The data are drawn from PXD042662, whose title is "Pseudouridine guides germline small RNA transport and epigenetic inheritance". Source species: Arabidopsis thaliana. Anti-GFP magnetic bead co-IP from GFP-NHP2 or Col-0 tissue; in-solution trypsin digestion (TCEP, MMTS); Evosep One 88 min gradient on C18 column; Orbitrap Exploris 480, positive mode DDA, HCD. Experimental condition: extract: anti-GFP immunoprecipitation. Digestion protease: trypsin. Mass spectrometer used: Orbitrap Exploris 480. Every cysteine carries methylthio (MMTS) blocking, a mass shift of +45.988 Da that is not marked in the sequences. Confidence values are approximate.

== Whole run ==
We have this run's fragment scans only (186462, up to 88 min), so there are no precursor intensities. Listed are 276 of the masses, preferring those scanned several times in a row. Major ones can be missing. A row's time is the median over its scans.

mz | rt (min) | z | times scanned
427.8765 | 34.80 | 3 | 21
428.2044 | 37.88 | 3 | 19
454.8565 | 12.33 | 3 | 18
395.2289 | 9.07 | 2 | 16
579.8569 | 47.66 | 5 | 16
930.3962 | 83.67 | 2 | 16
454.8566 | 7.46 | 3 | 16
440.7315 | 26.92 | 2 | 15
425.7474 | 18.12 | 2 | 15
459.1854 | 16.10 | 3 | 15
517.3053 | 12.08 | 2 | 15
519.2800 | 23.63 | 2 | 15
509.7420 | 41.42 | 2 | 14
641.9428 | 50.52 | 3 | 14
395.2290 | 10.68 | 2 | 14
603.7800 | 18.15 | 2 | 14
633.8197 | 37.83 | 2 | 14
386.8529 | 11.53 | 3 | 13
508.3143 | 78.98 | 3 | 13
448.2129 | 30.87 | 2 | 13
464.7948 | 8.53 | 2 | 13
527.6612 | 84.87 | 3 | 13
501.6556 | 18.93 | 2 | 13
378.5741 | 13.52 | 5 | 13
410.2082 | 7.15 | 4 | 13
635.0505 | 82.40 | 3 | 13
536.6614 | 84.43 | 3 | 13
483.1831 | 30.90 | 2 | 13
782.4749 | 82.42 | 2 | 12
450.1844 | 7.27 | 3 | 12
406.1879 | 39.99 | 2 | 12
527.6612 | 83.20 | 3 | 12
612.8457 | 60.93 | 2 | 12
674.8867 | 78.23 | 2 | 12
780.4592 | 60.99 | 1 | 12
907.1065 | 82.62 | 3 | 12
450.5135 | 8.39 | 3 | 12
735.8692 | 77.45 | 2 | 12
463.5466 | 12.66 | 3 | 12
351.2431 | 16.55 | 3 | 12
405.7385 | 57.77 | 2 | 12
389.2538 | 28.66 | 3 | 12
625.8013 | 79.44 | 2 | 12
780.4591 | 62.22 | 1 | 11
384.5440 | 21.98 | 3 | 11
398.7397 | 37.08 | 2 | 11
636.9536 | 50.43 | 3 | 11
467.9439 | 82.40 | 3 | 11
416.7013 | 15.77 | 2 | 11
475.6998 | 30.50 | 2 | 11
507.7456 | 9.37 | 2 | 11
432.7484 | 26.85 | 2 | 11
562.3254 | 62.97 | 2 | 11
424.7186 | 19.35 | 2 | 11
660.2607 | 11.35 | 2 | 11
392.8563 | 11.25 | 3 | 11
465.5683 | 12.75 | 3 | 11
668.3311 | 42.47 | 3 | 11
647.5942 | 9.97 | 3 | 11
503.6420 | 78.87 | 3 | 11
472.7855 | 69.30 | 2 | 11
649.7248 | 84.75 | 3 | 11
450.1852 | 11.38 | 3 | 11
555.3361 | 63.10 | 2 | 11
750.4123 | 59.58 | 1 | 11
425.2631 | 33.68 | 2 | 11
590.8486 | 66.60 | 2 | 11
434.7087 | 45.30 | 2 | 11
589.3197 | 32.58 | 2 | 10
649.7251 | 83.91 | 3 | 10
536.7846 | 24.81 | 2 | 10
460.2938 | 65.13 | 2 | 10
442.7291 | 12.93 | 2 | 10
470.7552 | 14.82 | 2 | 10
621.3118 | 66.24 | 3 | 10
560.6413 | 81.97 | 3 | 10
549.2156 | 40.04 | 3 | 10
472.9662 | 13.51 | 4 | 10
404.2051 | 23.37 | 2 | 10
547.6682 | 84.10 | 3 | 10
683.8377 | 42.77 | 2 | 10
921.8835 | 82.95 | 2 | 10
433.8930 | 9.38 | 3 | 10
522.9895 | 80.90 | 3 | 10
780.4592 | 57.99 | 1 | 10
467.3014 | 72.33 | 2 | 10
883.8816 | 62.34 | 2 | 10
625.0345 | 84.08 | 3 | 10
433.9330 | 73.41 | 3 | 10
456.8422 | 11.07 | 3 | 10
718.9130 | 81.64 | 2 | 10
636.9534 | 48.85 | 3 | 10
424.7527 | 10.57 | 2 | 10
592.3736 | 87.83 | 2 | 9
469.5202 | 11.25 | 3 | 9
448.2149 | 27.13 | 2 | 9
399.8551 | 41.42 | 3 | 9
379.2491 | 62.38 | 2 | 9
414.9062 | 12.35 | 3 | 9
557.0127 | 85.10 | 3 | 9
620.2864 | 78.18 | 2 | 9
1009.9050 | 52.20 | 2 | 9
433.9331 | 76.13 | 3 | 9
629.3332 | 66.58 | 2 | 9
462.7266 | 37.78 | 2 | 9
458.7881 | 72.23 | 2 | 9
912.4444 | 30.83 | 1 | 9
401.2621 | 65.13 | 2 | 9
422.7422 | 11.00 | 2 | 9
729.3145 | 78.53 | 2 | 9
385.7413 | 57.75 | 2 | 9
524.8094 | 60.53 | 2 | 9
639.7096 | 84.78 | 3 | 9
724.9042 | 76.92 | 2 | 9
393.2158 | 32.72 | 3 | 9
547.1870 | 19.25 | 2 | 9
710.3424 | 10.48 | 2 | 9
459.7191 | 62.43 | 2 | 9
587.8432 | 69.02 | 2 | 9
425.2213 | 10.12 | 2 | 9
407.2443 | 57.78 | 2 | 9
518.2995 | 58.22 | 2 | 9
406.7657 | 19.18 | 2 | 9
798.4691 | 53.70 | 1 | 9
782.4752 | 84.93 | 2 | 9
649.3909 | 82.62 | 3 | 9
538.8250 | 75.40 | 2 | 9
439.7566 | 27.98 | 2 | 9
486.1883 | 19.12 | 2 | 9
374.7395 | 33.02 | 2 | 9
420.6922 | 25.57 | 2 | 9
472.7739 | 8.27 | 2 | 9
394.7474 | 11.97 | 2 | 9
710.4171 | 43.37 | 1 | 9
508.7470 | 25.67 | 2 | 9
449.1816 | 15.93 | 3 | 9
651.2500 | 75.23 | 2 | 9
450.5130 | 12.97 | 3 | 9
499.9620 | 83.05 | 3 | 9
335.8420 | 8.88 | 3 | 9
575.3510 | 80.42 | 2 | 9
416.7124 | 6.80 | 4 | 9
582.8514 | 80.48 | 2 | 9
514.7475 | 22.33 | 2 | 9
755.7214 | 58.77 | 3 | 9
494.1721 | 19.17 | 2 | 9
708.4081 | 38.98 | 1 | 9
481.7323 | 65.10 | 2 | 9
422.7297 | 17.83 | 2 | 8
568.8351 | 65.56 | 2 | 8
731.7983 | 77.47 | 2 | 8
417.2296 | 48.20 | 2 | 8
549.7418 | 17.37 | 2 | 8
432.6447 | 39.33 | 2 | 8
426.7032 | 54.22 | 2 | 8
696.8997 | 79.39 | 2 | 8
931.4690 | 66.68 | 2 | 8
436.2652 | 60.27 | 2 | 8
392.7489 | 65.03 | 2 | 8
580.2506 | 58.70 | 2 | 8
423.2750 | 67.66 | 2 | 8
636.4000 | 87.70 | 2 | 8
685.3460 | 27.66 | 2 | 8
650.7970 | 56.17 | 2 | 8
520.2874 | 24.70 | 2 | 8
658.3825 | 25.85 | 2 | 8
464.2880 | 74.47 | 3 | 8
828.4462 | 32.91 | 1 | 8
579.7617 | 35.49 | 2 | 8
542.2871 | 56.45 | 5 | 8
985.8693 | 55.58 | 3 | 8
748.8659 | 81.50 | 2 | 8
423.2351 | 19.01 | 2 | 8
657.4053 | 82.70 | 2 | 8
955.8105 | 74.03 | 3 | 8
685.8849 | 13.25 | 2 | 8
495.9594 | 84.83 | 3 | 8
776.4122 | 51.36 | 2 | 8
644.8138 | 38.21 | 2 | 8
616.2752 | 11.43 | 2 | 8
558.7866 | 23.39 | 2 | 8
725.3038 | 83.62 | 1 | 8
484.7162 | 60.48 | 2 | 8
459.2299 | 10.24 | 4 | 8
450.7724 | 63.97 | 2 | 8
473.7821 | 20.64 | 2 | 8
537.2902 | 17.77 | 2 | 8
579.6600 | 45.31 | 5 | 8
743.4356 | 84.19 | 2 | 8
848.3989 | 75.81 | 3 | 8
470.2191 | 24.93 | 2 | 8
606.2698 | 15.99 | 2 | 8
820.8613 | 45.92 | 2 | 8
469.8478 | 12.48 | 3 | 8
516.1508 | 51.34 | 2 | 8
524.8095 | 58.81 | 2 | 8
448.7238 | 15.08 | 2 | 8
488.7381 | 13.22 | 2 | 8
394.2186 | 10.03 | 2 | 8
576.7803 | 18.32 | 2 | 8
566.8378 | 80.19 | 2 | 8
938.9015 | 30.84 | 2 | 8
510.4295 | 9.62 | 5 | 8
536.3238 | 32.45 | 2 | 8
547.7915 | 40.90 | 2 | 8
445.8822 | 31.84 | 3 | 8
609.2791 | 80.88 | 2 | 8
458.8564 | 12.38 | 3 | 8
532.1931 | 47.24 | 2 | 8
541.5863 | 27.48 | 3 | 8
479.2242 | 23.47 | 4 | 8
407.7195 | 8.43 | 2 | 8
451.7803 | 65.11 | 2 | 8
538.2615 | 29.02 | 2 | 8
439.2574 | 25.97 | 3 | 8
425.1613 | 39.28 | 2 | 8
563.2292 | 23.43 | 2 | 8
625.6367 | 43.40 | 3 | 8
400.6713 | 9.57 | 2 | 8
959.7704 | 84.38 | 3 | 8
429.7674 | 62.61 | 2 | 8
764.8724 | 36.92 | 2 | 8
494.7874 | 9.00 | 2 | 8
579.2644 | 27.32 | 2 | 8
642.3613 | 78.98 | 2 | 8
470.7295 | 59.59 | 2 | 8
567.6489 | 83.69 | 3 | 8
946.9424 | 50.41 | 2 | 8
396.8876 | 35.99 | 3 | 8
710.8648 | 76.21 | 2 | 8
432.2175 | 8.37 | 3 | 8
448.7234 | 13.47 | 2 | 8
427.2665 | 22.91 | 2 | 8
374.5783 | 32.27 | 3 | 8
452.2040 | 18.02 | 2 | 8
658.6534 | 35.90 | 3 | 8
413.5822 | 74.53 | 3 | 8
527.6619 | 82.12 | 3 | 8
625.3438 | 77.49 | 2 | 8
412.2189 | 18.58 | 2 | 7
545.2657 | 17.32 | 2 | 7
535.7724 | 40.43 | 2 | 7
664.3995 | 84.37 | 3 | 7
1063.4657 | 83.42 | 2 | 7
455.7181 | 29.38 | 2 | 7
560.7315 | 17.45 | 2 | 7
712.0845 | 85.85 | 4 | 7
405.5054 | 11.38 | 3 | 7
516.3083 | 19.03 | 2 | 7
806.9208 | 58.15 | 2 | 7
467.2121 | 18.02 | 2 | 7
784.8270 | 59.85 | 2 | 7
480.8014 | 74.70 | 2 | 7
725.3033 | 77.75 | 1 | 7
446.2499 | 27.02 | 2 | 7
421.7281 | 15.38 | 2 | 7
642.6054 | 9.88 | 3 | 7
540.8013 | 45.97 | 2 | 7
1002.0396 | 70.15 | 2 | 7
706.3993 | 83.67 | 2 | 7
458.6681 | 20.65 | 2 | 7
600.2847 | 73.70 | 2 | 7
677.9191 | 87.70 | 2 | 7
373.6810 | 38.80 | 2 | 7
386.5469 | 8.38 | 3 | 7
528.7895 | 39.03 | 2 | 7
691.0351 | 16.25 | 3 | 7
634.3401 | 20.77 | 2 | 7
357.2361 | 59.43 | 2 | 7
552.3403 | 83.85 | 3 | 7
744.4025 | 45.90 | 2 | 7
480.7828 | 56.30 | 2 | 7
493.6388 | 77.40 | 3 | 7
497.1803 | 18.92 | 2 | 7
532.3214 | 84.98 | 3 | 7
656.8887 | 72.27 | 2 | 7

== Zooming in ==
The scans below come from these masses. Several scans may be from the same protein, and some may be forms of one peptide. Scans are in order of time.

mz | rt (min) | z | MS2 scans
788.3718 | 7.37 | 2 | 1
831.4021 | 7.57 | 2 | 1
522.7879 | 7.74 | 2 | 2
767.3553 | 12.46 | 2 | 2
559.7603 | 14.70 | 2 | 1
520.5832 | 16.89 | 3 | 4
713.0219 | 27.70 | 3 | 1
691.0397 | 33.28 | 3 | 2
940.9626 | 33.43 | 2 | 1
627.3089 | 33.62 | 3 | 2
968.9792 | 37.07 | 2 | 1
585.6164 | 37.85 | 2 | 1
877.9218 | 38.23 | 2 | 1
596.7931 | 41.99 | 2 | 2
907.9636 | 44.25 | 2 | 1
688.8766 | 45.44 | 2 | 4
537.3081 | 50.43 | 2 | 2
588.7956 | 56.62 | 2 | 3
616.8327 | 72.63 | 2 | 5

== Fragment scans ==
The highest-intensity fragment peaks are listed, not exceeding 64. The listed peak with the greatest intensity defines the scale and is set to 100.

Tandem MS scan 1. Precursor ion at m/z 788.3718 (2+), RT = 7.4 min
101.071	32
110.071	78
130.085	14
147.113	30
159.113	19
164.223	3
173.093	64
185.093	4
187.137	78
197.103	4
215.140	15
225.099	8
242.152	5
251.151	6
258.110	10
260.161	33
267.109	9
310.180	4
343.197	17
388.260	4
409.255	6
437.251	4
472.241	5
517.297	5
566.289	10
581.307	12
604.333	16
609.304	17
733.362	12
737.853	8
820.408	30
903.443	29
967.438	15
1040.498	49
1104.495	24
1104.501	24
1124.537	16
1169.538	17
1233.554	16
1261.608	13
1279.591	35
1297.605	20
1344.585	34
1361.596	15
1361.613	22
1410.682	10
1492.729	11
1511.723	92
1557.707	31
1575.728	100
Ions assigned: y1 = 147.113; y3 = 388.260; y4 = 517.297; y5 = 604.333; y6 = 733.362; y7 = 820.408; y8 = 967.438; y9 = 1104.501; y10 = 1233.554; y11 = 1361.596; y12++ = 737.853; b2 = 215.140; b3 = 343.197; b4 = 472.241; b5 = 609.304; y1-NH3 = 130.085; y8-CH4SO = 903.443; y9-CH4SO = 1040.498; y11-CH4SO = 1297.605; y11-NH3 = 1344.585; y12-CH4SO = 1410.682; a5 = 581.307; precursor = 1575.728; imm. Q = 101.071; imm. H = 110.071
Match: TIQEHM[Oxidation]SESEQLK (0.99)
Protein: COP1-interactive protein 1 (CIP1, F4JZY1)

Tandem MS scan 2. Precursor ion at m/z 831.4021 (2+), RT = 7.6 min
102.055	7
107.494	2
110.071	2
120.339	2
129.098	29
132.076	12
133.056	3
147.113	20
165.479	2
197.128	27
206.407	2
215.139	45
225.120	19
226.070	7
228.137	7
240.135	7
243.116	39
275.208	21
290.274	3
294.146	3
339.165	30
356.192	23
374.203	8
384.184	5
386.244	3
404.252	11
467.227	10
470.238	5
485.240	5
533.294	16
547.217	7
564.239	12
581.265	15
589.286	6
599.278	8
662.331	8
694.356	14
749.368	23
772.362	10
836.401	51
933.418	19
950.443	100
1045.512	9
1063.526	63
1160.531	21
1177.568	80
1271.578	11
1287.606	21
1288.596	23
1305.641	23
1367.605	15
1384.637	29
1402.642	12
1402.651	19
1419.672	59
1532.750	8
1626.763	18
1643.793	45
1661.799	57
Ions assigned: y1 = 147.113; y2 = 275.208; y3 = 404.252; y4 = 533.294; y5 = 662.331; y6 = 749.368; y7 = 836.401; y8 = 950.443; y9 = 1063.526; y10 = 1177.568; y10++ = 589.286; y11 = 1305.641; y12 = 1419.672; y13 = 1532.750; b4 = 485.240; b5 = 599.278; y3-H2O = 386.244; y8-NH3 = 933.418; y9-H2O = 1045.512; y11-H2O = 1287.606; y11-NH3 = 1288.596; y12-NH3 = 1402.642; b2-H2O = 225.120; b3-H2O = 339.165; b4-H2O = 467.227; b5-H2O = 581.265; b6-H2O = 694.356; a1 = 102.055; a2 = 215.139; precursor = 1661.799; int. LNQ = 356.192; int. LNQN = 470.238
Match: ELNQNLNSSEEEKK (0.99)
Protein: COP1-interactive protein 1 (CIP1, F4JZY1)

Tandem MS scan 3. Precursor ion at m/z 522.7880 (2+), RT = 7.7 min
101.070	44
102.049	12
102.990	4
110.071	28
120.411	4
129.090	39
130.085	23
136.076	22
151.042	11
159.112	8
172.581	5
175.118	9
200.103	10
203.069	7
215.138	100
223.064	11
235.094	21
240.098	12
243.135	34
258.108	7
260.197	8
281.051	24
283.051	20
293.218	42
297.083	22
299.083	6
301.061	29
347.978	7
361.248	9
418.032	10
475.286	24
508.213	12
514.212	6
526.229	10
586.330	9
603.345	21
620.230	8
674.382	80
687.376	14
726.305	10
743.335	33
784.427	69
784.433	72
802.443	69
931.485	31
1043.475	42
Ions assigned: y2 = 260.197; y3 = 361.248; y4 = 475.286; y5 = 603.345; y6 = 674.382; y7 = 802.443; y8 = 931.485; b2 = 243.135; y1-NH3 = 130.085; y7-H2O = 784.433; a2 = 215.138; int. QA = 200.103; int. EQ-H2O = 240.098; int. EQ = 258.108; imm. Q = 101.070
Match: LEQAQNTIK (0.99)
Protein: COP1-interactive protein 1 (CIP1, F4JZY1)

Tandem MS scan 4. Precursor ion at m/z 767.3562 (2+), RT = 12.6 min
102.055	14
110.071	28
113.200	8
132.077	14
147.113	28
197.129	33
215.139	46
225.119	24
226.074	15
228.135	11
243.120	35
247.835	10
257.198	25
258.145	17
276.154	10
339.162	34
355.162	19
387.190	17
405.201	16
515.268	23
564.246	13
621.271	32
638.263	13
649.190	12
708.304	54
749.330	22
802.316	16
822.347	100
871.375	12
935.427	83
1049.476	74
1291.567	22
Relative to scan 2, the neutral mass is about 128.09 Da lighter. Recurring here: scan 2's y1. Shifted by that mass: scan 2's y3 to 276.154 (y2 here), y4 to 405.201 (y3 here), y6 to 621.271 (y5 here), y7 to 708.304 (y6 here), y8 to 822.347 (y7 here).
Ions assigned: y1 = 147.113; y2 = 276.154; y3 = 405.201; y5 = 621.271; y6 = 708.304; y7 = 822.347; y8 = 935.427; y9 = 1049.476; y11 = 1291.567; y2-H2O = 258.145; y3-H2O = 387.190; b2-H2O = 225.119; b3-H2O = 339.162; a1 = 102.055; a2 = 215.139; int. LN = 228.135
Match: ELNQNLNSSEEEK (0.99)
Protein: COP1-interactive protein 1 (CIP1, F4JZY1)

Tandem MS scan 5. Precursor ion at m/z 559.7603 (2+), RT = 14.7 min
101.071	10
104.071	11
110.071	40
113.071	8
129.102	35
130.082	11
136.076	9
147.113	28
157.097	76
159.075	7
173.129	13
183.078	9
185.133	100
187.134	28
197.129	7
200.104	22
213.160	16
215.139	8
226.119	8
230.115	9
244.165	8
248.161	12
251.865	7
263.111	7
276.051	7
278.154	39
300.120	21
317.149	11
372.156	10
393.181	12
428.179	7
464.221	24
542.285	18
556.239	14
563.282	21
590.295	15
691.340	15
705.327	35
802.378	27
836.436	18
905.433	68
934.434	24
Ions assigned: y1 = 147.113; y2 = 278.154; y3 = 393.181; y4 = 464.221; y5 = 563.282; y6 = 691.340; y8 = 934.434; b3 = 300.120; b4 = 428.179; b5 = 556.239; y1-H2O = 129.102; y7-NH3 = 802.378; a2 = 157.097; imm. Q = 101.071
Match: [Delta:H(2)C(2)]-SADQQVADMK (0.90)
Protein: COP1-interactive protein 1 (CIP1, F4JZY1)

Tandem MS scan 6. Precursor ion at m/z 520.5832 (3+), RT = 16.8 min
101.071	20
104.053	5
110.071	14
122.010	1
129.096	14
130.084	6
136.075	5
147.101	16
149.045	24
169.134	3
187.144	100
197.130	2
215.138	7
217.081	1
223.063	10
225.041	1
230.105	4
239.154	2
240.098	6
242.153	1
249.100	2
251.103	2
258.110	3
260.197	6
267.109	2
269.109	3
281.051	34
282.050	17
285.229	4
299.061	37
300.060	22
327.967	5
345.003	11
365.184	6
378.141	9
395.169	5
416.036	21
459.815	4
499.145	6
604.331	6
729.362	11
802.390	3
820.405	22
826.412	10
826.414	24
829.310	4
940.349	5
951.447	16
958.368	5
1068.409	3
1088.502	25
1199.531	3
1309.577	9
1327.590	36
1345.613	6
Compared with scan 1, this peptide measures about 16.00 Da lighter. Recurring here: scan 1's b2, y5 and y7. Shifted by that mass: that scan's y8 to 951.447, y9 to 1088.502, y11 to 1345.613.
Ions assigned: y2 = 260.197; y5 = 604.331; y7 = 820.405; y8 = 951.447; y9 = 1088.502; y11 = 1345.613; b2 = 215.138; y1-NH3 = 130.084; y7-H2O = 802.390; y10-H2O = 1199.531; y11-H2O = 1327.590; b2-H2O = 197.130; a2 = 187.144; int. SE = 217.081; int. QE-H2O = 240.098; int. EH-H2O = 249.100; int. QE = 258.110; int. EH = 267.109; int. HM = 269.109; int. QEH = 395.169; imm. Q = 101.071; imm. M = 104.053; imm. H = 110.071
Match: TIQEHMSESEQLK (0.99)
Protein: COP1-interactive protein 1 (CIP1, F4JZY1)

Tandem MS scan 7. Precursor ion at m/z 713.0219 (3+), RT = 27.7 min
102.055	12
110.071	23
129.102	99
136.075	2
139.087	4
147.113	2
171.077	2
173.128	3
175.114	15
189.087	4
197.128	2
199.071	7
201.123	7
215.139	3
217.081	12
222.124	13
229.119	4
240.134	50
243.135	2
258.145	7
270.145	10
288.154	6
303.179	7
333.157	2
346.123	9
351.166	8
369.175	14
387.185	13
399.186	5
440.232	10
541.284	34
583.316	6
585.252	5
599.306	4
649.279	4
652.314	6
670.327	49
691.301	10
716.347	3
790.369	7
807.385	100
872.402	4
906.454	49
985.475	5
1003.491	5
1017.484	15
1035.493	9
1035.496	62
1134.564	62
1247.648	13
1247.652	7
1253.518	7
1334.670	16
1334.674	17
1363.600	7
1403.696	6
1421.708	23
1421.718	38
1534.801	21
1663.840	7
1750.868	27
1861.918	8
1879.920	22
Ions assigned: y2 = 303.179; y3 = 440.232; y4 = 541.284; y5 = 670.327; y6 = 807.385; y7 = 906.454; y8 = 1035.496; y9 = 1134.564; y10 = 1247.648; y11 = 1334.674; y12 = 1421.718; y13 = 1534.801; y14 = 1663.840; y15 = 1750.868; y16 = 1879.920; b2 = 258.145; b3 = 387.185; b6 = 716.347; b9 = 1003.491; y5-H2O = 652.314; y8-H2O = 1017.484; y12-H2O = 1403.696; y16-H2O = 1861.918; b2-H2O = 240.134; b3-H2O = 369.175; b5-H2O = 585.252; b8-H2O = 872.402; b9-H2O = 985.475; a1 = 102.055; int. LS-CO = 173.128; int. ES-CO = 189.087; int. ES-H2O = 199.071; int. LS = 201.123; int. EL-CO = 215.139; int. ES = 217.081; int. VE = 229.119; int. EL = 243.135; int. LSS-H2O = 270.145; int. LSS = 288.154; int. ESE = 346.123; imm. H = 110.071
Match: EKESELSSLVEVHETHQR (0.99)
Protein: COP1-interactive protein 1 (CIP1, F4JZY1)

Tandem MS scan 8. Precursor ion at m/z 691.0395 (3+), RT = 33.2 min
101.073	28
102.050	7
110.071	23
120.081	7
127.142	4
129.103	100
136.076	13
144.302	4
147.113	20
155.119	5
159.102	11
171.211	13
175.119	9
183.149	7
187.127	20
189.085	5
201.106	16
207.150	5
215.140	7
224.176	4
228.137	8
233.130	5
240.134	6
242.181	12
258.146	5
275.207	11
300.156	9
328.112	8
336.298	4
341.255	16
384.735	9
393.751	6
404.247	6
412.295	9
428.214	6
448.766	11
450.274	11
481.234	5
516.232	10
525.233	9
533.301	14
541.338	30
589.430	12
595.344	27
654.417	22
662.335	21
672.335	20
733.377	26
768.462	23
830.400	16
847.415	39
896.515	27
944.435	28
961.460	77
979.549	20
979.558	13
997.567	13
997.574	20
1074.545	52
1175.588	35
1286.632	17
Ions assigned: y1 = 147.113; y2 = 275.207; y3 = 404.247; y4 = 533.301; y5 = 662.335; y6 = 733.377; y7 = 847.415; y8 = 961.460; y8++ = 481.234; y9 = 1074.545; y10 = 1175.588; b3 = 341.255; b4 = 412.295; b5 = 541.338; b6 = 654.417; b7 = 768.462; b7++ = 384.735; b8 = 896.515; b8++ = 448.766; b9 = 997.567; y1-H2O = 129.103; y4-H2O++ = 258.146; y8-NH3 = 944.435; y11-NH3 = 1286.632; b2-H2O = 224.176; b9-H2O = 979.558; int. TL = 215.140; int. LN = 228.137; int. VAE = 300.156; int. AELN = 428.214; int. EEEK = 516.232
Match: KLVAELNQTLNNAEEEKK (0.99)
Protein: COP1-interactive protein 1 (CIP1, F4JZY1)

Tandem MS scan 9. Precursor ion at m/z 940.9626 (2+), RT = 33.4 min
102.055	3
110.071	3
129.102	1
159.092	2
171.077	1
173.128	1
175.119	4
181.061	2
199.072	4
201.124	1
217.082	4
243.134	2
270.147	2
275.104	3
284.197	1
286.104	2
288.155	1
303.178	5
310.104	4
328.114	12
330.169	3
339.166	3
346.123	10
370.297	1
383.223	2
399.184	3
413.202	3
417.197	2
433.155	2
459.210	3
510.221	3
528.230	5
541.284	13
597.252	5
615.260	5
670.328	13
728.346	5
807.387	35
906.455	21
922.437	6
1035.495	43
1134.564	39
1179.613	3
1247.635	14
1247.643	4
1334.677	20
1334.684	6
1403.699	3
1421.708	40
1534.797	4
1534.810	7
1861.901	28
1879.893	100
Ions assigned: y1 = 175.119; y2 = 303.178; y4 = 541.284; y5 = 670.328; y6 = 807.387; y7 = 906.455; y8 = 1035.495; y9 = 1134.564; y10 = 1247.643; y11 = 1334.684; y12 = 1421.708; y13 = 1534.797; b2 = 217.082; b3 = 346.123; b4 = 459.210; y12-H2O = 1403.699; b2-H2O = 199.072; b3-H2O = 328.114; b5-H2O = 528.230; b6-H2O = 615.260; b7-H2O = 728.346; a1 = 102.055; int. LS-CO = 173.128; int. LS = 201.124; int. EL = 243.134; int. LSS-H2O = 270.147; int. LSS = 288.155; int. SELS = 417.197; imm. H = 110.071
Match: ESELSSLVEVHETHQR selected as M+1 (0.99)
Protein: COP1-interactive protein 1 (CIP1, F4JZY1)

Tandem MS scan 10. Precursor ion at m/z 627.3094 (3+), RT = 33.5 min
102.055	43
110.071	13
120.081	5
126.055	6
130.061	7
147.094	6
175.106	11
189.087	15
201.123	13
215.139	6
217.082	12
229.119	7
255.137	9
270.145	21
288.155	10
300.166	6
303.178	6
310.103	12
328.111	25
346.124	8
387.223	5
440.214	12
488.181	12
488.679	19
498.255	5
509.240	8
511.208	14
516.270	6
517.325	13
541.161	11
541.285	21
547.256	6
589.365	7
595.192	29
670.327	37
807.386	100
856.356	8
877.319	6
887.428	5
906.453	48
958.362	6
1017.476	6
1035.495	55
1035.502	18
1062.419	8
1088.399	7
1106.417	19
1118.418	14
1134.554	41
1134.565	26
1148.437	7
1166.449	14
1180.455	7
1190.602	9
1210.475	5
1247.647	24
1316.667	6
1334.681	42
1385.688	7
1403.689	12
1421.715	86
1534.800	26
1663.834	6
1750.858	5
Compared with scan 7, this peptide measures about 257.14 Da lighter. Recurring here: that scan's y8, y9, y10, y11, y12, y13, y14 and y15.
Ions assigned: y2 = 303.178; y4 = 541.285; y5 = 670.327; y6 = 807.386; y7 = 906.453; y8 = 1035.495; y9 = 1134.565; y10 = 1247.647; y11 = 1334.681; y12 = 1421.715; y13 = 1534.800; y14 = 1663.834; y15 = 1750.858; b2 = 217.082; b3 = 346.124; y11-H2O = 1316.667; b3-H2O = 328.111; a1 = 102.055; a2 = 189.087; int. LS = 201.123; int. VE = 229.119; int. LSS-H2O = 270.145; int. LSS = 288.155; int. SSLV = 387.223; imm. H = 110.071
Match: ESELSSLVEVHETHQR (0.99)
Protein: COP1-interactive protein 1 (CIP1, F4JZY1)

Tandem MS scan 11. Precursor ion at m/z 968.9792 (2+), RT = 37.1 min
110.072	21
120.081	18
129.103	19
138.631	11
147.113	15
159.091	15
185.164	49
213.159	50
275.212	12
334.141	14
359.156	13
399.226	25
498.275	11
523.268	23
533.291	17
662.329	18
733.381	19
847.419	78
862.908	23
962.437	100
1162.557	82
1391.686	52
Ions assigned: y1 = 147.113; y2 = 275.212; y4 = 533.291; y5 = 662.329; y6 = 733.381; y7 = 847.419; y8 = 962.437; y10 = 1162.557; y12 = 1391.686; y15++ = 862.908; b2 = 213.159; b4 = 399.226; y1-H2O = 129.103; a2 = 185.164; int. ADF = 334.141; imm. F = 120.081
Match: LVADFTQSLN[Deamidated]NAEEEKK (0.95) / LVADFTQSLNN[Deamidated]AEEEKK (0.05)
Protein: COP1-interactive protein 1 (CIP1, F4JZY1)

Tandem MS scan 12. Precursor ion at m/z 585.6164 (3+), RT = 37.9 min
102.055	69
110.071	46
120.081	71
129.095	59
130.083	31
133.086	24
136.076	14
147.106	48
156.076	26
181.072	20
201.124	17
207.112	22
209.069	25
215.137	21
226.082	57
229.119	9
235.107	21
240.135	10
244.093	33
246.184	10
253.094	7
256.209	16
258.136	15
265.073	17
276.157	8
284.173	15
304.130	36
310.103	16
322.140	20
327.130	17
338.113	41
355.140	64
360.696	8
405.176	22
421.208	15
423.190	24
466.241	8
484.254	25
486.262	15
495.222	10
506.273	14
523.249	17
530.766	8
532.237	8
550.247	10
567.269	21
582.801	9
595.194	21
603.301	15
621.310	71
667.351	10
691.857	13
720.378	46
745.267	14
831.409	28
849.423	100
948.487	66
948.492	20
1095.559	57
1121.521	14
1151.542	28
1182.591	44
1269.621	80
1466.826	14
Ions assigned: y2 = 284.173; y4 = 484.254; y5 = 621.310; y6 = 720.378; y6++ = 360.696; y7 = 849.423; y8 = 948.492; y9 = 1095.559; y10 = 1182.591; y11 = 1269.621; y12++ = 691.857; b2 = 244.093; y4-H2O = 466.241; y5-H2O = 603.301; y7-H2O = 831.409; b2-H2O = 226.082; a1 = 102.055; int. LS = 201.124; int. SF-CO = 207.112; int. VE = 229.119; int. SF = 235.107; int. SSF-H2O = 304.130; int. SSF = 322.140; int. SSFV = 421.208; int. EVHE = 495.222; imm. H = 110.071; imm. F = 120.081
Match: ENELSSFVEVHEAHK (0.99)
Protein: COP1-interactive protein 1 (CIP1, F4JZY1)

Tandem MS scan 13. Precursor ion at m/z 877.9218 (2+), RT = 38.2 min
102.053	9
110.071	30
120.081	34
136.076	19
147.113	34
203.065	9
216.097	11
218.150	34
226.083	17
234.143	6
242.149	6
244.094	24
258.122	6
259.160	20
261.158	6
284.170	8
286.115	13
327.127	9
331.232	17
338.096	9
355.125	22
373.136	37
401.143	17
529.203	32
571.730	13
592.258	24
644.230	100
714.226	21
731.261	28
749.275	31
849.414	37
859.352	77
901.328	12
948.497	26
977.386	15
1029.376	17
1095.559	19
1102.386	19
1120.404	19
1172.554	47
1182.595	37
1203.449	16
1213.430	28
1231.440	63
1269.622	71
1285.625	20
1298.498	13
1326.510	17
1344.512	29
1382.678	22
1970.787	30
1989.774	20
Same neutral mass as scan 12, at another charge and at about the same time. The peaks in common include that scan's b2, y2, y7, y8, y9, y10 and y11.
Ions assigned: y1 = 147.113; y2 = 284.170; y7 = 849.414; y8 = 948.497; y9 = 1095.559; y10 = 1182.595; y11 = 1269.622; b2 = 244.094; b3 = 373.136; b2-H2O = 226.083; b3-H2O = 355.125; a2 = 216.097; imm. H = 110.071; imm. F = 120.081
Match: ENELSSFVEVHEAHK (0.99)
Protein: COP1-interactive protein 1 (CIP1, F4JZY1)

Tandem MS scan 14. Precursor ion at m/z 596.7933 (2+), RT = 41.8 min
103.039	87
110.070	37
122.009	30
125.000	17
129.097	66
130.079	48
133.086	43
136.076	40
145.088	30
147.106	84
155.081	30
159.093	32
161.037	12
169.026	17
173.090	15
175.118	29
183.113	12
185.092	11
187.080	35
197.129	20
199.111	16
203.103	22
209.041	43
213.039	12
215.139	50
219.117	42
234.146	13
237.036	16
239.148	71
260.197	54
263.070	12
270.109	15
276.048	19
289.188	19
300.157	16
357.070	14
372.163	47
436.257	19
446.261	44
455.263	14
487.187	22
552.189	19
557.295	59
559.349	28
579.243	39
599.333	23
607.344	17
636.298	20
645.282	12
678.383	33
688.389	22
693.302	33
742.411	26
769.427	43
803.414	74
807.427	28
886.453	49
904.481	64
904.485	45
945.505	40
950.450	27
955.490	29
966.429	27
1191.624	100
Ions assigned: y2 = 260.197; y4 = 446.261; y5 = 559.349; y6 = 688.389; y7 = 803.414; y8 = 950.450; y8-CH4SO = 886.453; b3-H2O = 372.163; b4-H2O = 487.187; a2 = 215.139
Match: ELM[Oxidation]DELGELK (0.99)
Protein: COP1-interactive protein 1 (CIP1, F4JZY1)
Apparently also in the isolation window: CSGEGIYFAAK, 2+, precursor 596.26. Ions: b2 = 237.036; y3 = 289.188; y4 = 436.257; y7 = 769.427; y9 = 955.490

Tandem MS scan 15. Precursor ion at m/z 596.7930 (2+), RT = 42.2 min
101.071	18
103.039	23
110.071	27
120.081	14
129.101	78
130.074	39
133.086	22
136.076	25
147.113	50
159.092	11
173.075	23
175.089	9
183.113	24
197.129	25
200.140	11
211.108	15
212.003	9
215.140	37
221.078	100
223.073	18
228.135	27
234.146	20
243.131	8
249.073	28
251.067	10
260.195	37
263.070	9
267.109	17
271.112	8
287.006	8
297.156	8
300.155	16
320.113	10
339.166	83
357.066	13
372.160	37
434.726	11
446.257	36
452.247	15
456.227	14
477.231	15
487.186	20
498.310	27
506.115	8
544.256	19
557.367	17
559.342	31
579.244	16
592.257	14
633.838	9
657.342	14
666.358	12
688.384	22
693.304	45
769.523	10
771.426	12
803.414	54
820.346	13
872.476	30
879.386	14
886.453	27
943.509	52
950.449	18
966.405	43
The same precursor as scan 14 and at about the same time. Recurring here: scan 14's y2, y4, y5, y6, y7 and y8.
Ions assigned: y1 = 147.113; y2 = 260.195; y4 = 446.257; y5 = 559.342; y6 = 688.384; y7 = 803.414; y8 = 950.449; b2 = 243.131; y1-H2O = 129.101; y8-CH4SO = 886.453; b3-H2O = 372.160; b4-H2O = 487.186; a2 = 215.140; int. ELG = 300.155
Match: ELM[Oxidation]DELGELK (0.99)
Protein: COP1-interactive protein 1 (CIP1, F4JZY1)

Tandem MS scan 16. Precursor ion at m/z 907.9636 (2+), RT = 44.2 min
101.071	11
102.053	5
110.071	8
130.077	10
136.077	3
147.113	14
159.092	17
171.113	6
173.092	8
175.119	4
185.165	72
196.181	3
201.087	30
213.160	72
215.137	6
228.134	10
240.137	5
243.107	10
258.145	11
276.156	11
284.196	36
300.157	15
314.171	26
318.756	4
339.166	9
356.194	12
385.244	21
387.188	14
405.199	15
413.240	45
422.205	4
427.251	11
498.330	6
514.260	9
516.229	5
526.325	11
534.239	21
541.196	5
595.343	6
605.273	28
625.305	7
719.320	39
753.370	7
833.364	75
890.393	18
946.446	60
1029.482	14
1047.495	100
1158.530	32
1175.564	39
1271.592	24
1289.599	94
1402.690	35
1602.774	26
Ions assigned: y1 = 147.113; y2 = 276.156; y3 = 405.199; y4 = 534.239; y5 = 605.273; y6 = 719.320; y7 = 833.364; y8 = 946.446; y9 = 1047.495; y10 = 1175.564; y11 = 1289.599; y12 = 1402.690; y14 = 1602.774; b2 = 213.160; b3 = 284.196; b4 = 413.240; b5 = 526.325; y2-H2O = 258.145; y3-H2O = 387.188; y4-H2O = 516.229; y9-H2O = 1029.482; y10-NH3 = 1158.530; y11-H2O = 1271.592; a2 = 185.165; a4 = 385.244; a5 = 498.330; int. VA = 171.113; int. AE-CO = 173.092; int. AE = 201.087; int. TL = 215.137; int. LN = 228.134; int. NQ = 243.107; int. VAE = 300.157; int. AEL = 314.171; int. LNQ = 356.194; imm. Q = 101.071
Match: LVAELNQTLNNAEEEK (0.99)
Protein: COP1-interactive protein 1 (CIP1, F4JZY1)

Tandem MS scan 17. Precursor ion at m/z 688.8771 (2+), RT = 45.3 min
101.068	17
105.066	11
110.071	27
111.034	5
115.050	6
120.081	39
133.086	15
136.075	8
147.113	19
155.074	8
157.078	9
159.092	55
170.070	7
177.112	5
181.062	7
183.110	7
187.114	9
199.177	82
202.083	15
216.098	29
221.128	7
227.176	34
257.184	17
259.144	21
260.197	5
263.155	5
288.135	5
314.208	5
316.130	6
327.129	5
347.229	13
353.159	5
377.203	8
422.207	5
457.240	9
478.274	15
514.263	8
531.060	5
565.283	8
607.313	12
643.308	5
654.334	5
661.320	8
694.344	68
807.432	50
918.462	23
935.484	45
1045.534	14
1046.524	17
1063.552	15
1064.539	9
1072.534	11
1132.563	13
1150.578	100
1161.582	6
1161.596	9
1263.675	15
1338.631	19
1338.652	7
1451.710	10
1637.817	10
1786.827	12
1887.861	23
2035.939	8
Ions assigned: y1 = 147.113; y2 = 260.197; y3 = 347.229; y4 = 478.274; y5 = 607.313; y6 = 694.344; y7 = 807.432; y8 = 935.484; y9 = 1063.552; y10 = 1150.578; y11 = 1263.675; b2 = 227.176; b3 = 314.208; y8-NH3 = 918.462; y9-H2O = 1045.534; y9-NH3 = 1046.524; y10-H2O = 1132.563; int. SQ = 216.098; int. LSQQ = 457.240
Match: ILSQQISEMSIK (0.99)
Protein: COP1-interactive protein 1 (CIP1, F4JZY1)

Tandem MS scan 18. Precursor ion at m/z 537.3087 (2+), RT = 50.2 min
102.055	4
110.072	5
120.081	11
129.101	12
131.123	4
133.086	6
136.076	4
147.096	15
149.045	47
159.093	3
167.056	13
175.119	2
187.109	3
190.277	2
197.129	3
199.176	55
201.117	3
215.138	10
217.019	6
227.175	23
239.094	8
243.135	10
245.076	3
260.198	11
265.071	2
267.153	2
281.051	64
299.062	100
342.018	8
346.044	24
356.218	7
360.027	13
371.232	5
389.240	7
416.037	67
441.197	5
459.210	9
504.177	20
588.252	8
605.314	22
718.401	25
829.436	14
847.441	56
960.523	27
Ions assigned: y2 = 260.198; y3 = 389.240; y5 = 605.314; y6 = 718.401; y7 = 847.441; y8 = 960.523; b2 = 227.175; b3 = 356.218; y1-H2O = 129.101; y3-H2O = 371.232; y7-H2O = 829.436; int. EITD = 459.210; imm. E = 102.055
Match: ILEITDELK (0.99)
Protein: COP1-interactive protein 1 (CIP1, F4JZY1)

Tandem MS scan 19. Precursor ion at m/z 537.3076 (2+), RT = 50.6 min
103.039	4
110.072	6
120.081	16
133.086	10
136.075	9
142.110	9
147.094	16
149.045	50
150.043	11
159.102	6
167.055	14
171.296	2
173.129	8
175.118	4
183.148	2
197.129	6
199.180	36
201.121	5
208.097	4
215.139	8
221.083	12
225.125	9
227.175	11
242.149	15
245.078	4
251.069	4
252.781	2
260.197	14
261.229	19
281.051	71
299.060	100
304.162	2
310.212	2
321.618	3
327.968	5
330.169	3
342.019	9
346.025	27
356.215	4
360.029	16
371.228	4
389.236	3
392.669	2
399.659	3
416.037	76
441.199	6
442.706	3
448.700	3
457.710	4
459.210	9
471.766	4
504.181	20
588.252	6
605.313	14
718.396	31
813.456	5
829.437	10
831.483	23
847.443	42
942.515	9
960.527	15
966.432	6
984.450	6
The same precursor as scan 18 and at about the same time. Recurring here: scan 18's b2, b3, y2, y3, y5, y6, y7 and y8.
Ions assigned: y2 = 260.197; y3 = 389.236; y5 = 605.313; y6 = 718.396; y7 = 847.443; y8 = 960.527; b2 = 227.175; b3 = 356.215; y3-H2O = 371.228; y7-H2O = 829.437; y8-H2O = 942.515; y8-H2O++ = 471.766; a2 = 199.180; int. EITD = 459.210
Match: ILEITDELK (0.99)
Protein: COP1-interactive protein 1 (CIP1, F4JZY1)

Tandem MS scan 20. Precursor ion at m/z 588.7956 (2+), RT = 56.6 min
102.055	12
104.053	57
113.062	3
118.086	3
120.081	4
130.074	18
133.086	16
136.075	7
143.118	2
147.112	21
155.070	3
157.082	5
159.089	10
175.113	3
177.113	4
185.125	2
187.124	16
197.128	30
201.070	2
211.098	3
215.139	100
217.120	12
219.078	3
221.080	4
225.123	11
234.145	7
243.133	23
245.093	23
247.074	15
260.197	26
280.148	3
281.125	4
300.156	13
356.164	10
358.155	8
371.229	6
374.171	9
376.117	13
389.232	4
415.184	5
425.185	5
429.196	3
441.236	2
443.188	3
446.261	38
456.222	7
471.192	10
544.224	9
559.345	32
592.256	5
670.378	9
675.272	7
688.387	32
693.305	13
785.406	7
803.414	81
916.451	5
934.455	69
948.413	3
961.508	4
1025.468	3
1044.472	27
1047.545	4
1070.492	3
Against scan 15, this peptide measures about 15.99 Da lighter. Recurring here: that scan's b2, y1, y2, y4, y5, y6 and y7. Moved by the same mass: that scan's y8 to 934.455.
Ions assigned: y1 = 147.112; y2 = 260.197; y4 = 446.261; y5 = 559.345; y6 = 688.387; y7 = 803.414; y8 = 934.455; y9 = 1047.545; b2 = 243.133; b3 = 374.171; y3-H2O = 371.229; y6-H2O = 670.378; y7-H2O = 785.406; y8-H2O = 916.451; b2-H2O = 225.123; b3-H2O = 356.164; b4-H2O = 471.192; a1 = 102.055; a2 = 215.139; int. MD-CO = 219.078; int. MD = 247.074; int. ELG = 300.156; int. MDE = 376.117; int. DELG = 415.184; int. ELGE = 429.196; imm. M = 104.053
Match: ELMDELGELK (0.99)
Protein: COP1-interactive protein 1 (CIP1, F4JZY1)

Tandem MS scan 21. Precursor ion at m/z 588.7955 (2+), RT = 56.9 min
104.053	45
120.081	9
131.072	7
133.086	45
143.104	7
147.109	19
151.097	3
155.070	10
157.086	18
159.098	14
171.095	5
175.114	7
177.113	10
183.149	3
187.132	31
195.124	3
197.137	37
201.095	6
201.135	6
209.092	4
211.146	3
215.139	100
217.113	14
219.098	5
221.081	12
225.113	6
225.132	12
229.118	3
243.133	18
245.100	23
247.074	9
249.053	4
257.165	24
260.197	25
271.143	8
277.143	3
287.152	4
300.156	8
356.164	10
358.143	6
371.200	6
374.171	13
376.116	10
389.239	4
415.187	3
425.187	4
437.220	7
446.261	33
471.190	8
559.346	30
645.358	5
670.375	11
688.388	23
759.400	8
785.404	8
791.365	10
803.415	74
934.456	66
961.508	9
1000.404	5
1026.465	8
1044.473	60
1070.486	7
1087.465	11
Same precursor as scan 20 and at about the same time. The peaks in common include that scan's b2, b3, y2, y4, y5, y6, y7 and y8.
Ions assigned: y2 = 260.197; y3 = 389.239; y4 = 446.261; y5 = 559.346; y6 = 688.388; y7 = 803.415; y8 = 934.456; b2 = 243.133; b3 = 374.171; y6-H2O = 670.375; y7-H2O = 785.404; b3-H2O = 356.164; b4-H2O = 471.190; a2 = 215.139; int. MD = 247.074; int. ELG = 300.156; int. MDE = 376.116; imm. M = 104.053
Match: ELMDELGELK (0.99)
Protein: COP1-interactive protein 1 (CIP1, F4JZY1)

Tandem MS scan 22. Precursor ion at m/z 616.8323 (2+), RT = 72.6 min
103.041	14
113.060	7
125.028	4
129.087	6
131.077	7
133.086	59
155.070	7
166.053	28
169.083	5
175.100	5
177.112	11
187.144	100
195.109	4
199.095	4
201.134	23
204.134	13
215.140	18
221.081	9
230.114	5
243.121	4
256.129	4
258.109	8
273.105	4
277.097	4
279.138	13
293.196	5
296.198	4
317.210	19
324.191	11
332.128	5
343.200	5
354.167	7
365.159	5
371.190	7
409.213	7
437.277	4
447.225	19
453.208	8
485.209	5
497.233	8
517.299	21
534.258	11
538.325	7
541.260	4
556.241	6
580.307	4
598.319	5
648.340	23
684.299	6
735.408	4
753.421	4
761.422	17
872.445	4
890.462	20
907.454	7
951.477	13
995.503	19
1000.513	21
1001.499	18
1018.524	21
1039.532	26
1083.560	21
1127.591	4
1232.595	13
Ions assigned: y2 = 204.134; y5 = 517.299; y6 = 648.340; y7 = 761.422; y8 = 890.462; y9 = 1018.524; b2 = 215.140; b3 = 343.200; y9-H2O = 1000.513; y9-NH3 = 1001.499; a2 = 187.144; int. MAE = 332.128; int. IQE = 371.190
Match: TIQELMAELGK (0.99)
Protein: COP1-interactive protein 1 (CIP1, F4JZY1)

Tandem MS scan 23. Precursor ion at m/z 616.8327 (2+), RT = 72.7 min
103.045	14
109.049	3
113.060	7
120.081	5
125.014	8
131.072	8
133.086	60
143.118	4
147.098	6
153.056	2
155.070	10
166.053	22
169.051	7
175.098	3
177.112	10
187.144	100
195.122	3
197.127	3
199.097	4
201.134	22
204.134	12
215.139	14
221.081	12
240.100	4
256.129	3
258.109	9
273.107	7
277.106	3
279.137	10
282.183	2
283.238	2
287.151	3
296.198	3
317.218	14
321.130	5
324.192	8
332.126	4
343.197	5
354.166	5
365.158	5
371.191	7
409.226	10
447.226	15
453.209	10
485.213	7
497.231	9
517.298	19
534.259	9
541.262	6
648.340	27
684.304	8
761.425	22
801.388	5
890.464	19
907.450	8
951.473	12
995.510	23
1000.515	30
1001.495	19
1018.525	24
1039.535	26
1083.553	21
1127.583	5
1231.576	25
The same precursor as scan 22 and at about the same time. Shared peaks include that scan's b2, b3, y2, y5, y6, y7, y8 and y9.
Ions assigned: y2 = 204.134; y3 = 317.218; y5 = 517.298; y6 = 648.340; y7 = 761.425; y8 = 890.464; y9 = 1018.525; b2 = 215.139; b3 = 343.197; y9-H2O = 1000.515; y9-NH3 = 1001.495; b2-H2O = 197.127; a2 = 187.144; int. MAE = 332.126; int. IQE = 371.191
Match: TIQELMAELGK (0.99)
Protein: COP1-interactive protein 1 (CIP1, F4JZY1)

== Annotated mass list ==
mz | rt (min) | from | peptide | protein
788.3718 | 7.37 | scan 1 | TIQEHM[Oxidation]SESEQLK | CIP1
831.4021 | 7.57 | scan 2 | ELNQNLNSSEEEKK | CIP1
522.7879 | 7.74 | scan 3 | LEQAQNTIK | CIP1
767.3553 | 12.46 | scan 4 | ELNQNLNSSEEEK | CIP1
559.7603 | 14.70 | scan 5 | [Delta:H(2)C(2)]-SADQQVADMK | CIP1
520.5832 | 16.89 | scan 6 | TIQEHMSESEQLK | CIP1
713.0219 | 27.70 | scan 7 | EKESELSSLVEVHETHQR | CIP1
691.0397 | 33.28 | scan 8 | KLVAELNQTLNNAEEEKK | CIP1
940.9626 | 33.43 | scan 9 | ESELSSLVEVHETHQR selected as M+1 | CIP1
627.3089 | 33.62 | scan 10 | ESELSSLVEVHETHQR | CIP1
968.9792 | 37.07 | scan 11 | LVADFTQSLN[Deamidated]NAEEEKK (site uncertain) | CIP1
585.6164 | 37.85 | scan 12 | ENELSSFVEVHEAHK | CIP1
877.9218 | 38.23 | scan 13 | ENELSSFVEVHEAHK | CIP1
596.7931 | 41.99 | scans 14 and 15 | ELM[Oxidation]DELGELK | CIP1
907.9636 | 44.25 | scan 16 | LVAELNQTLNNAEEEK | CIP1
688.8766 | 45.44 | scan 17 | ILSQQISEMSIK | CIP1
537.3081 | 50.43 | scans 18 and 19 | ILEITDELK | CIP1
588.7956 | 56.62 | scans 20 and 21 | ELMDELGELK | CIP1
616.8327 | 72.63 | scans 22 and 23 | TIQELMAELGK | CIP1

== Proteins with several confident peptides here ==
- Scans 1, 2, 3, 4, 5, 6, 7, 8, 9, 10, 11, 12, 13, 14, 15, 16, 17, 18, 19, 20, 21, 22 and 23: 15 peptides of COP1-interactive protein 1 (CIP1, F4JZY1). These scans cover residues 362-378, 485-495, 502-519, 537-554, 655-673, 689-698, 728-740, 803-811, 835-849 and 872-897 of its 1586 residues.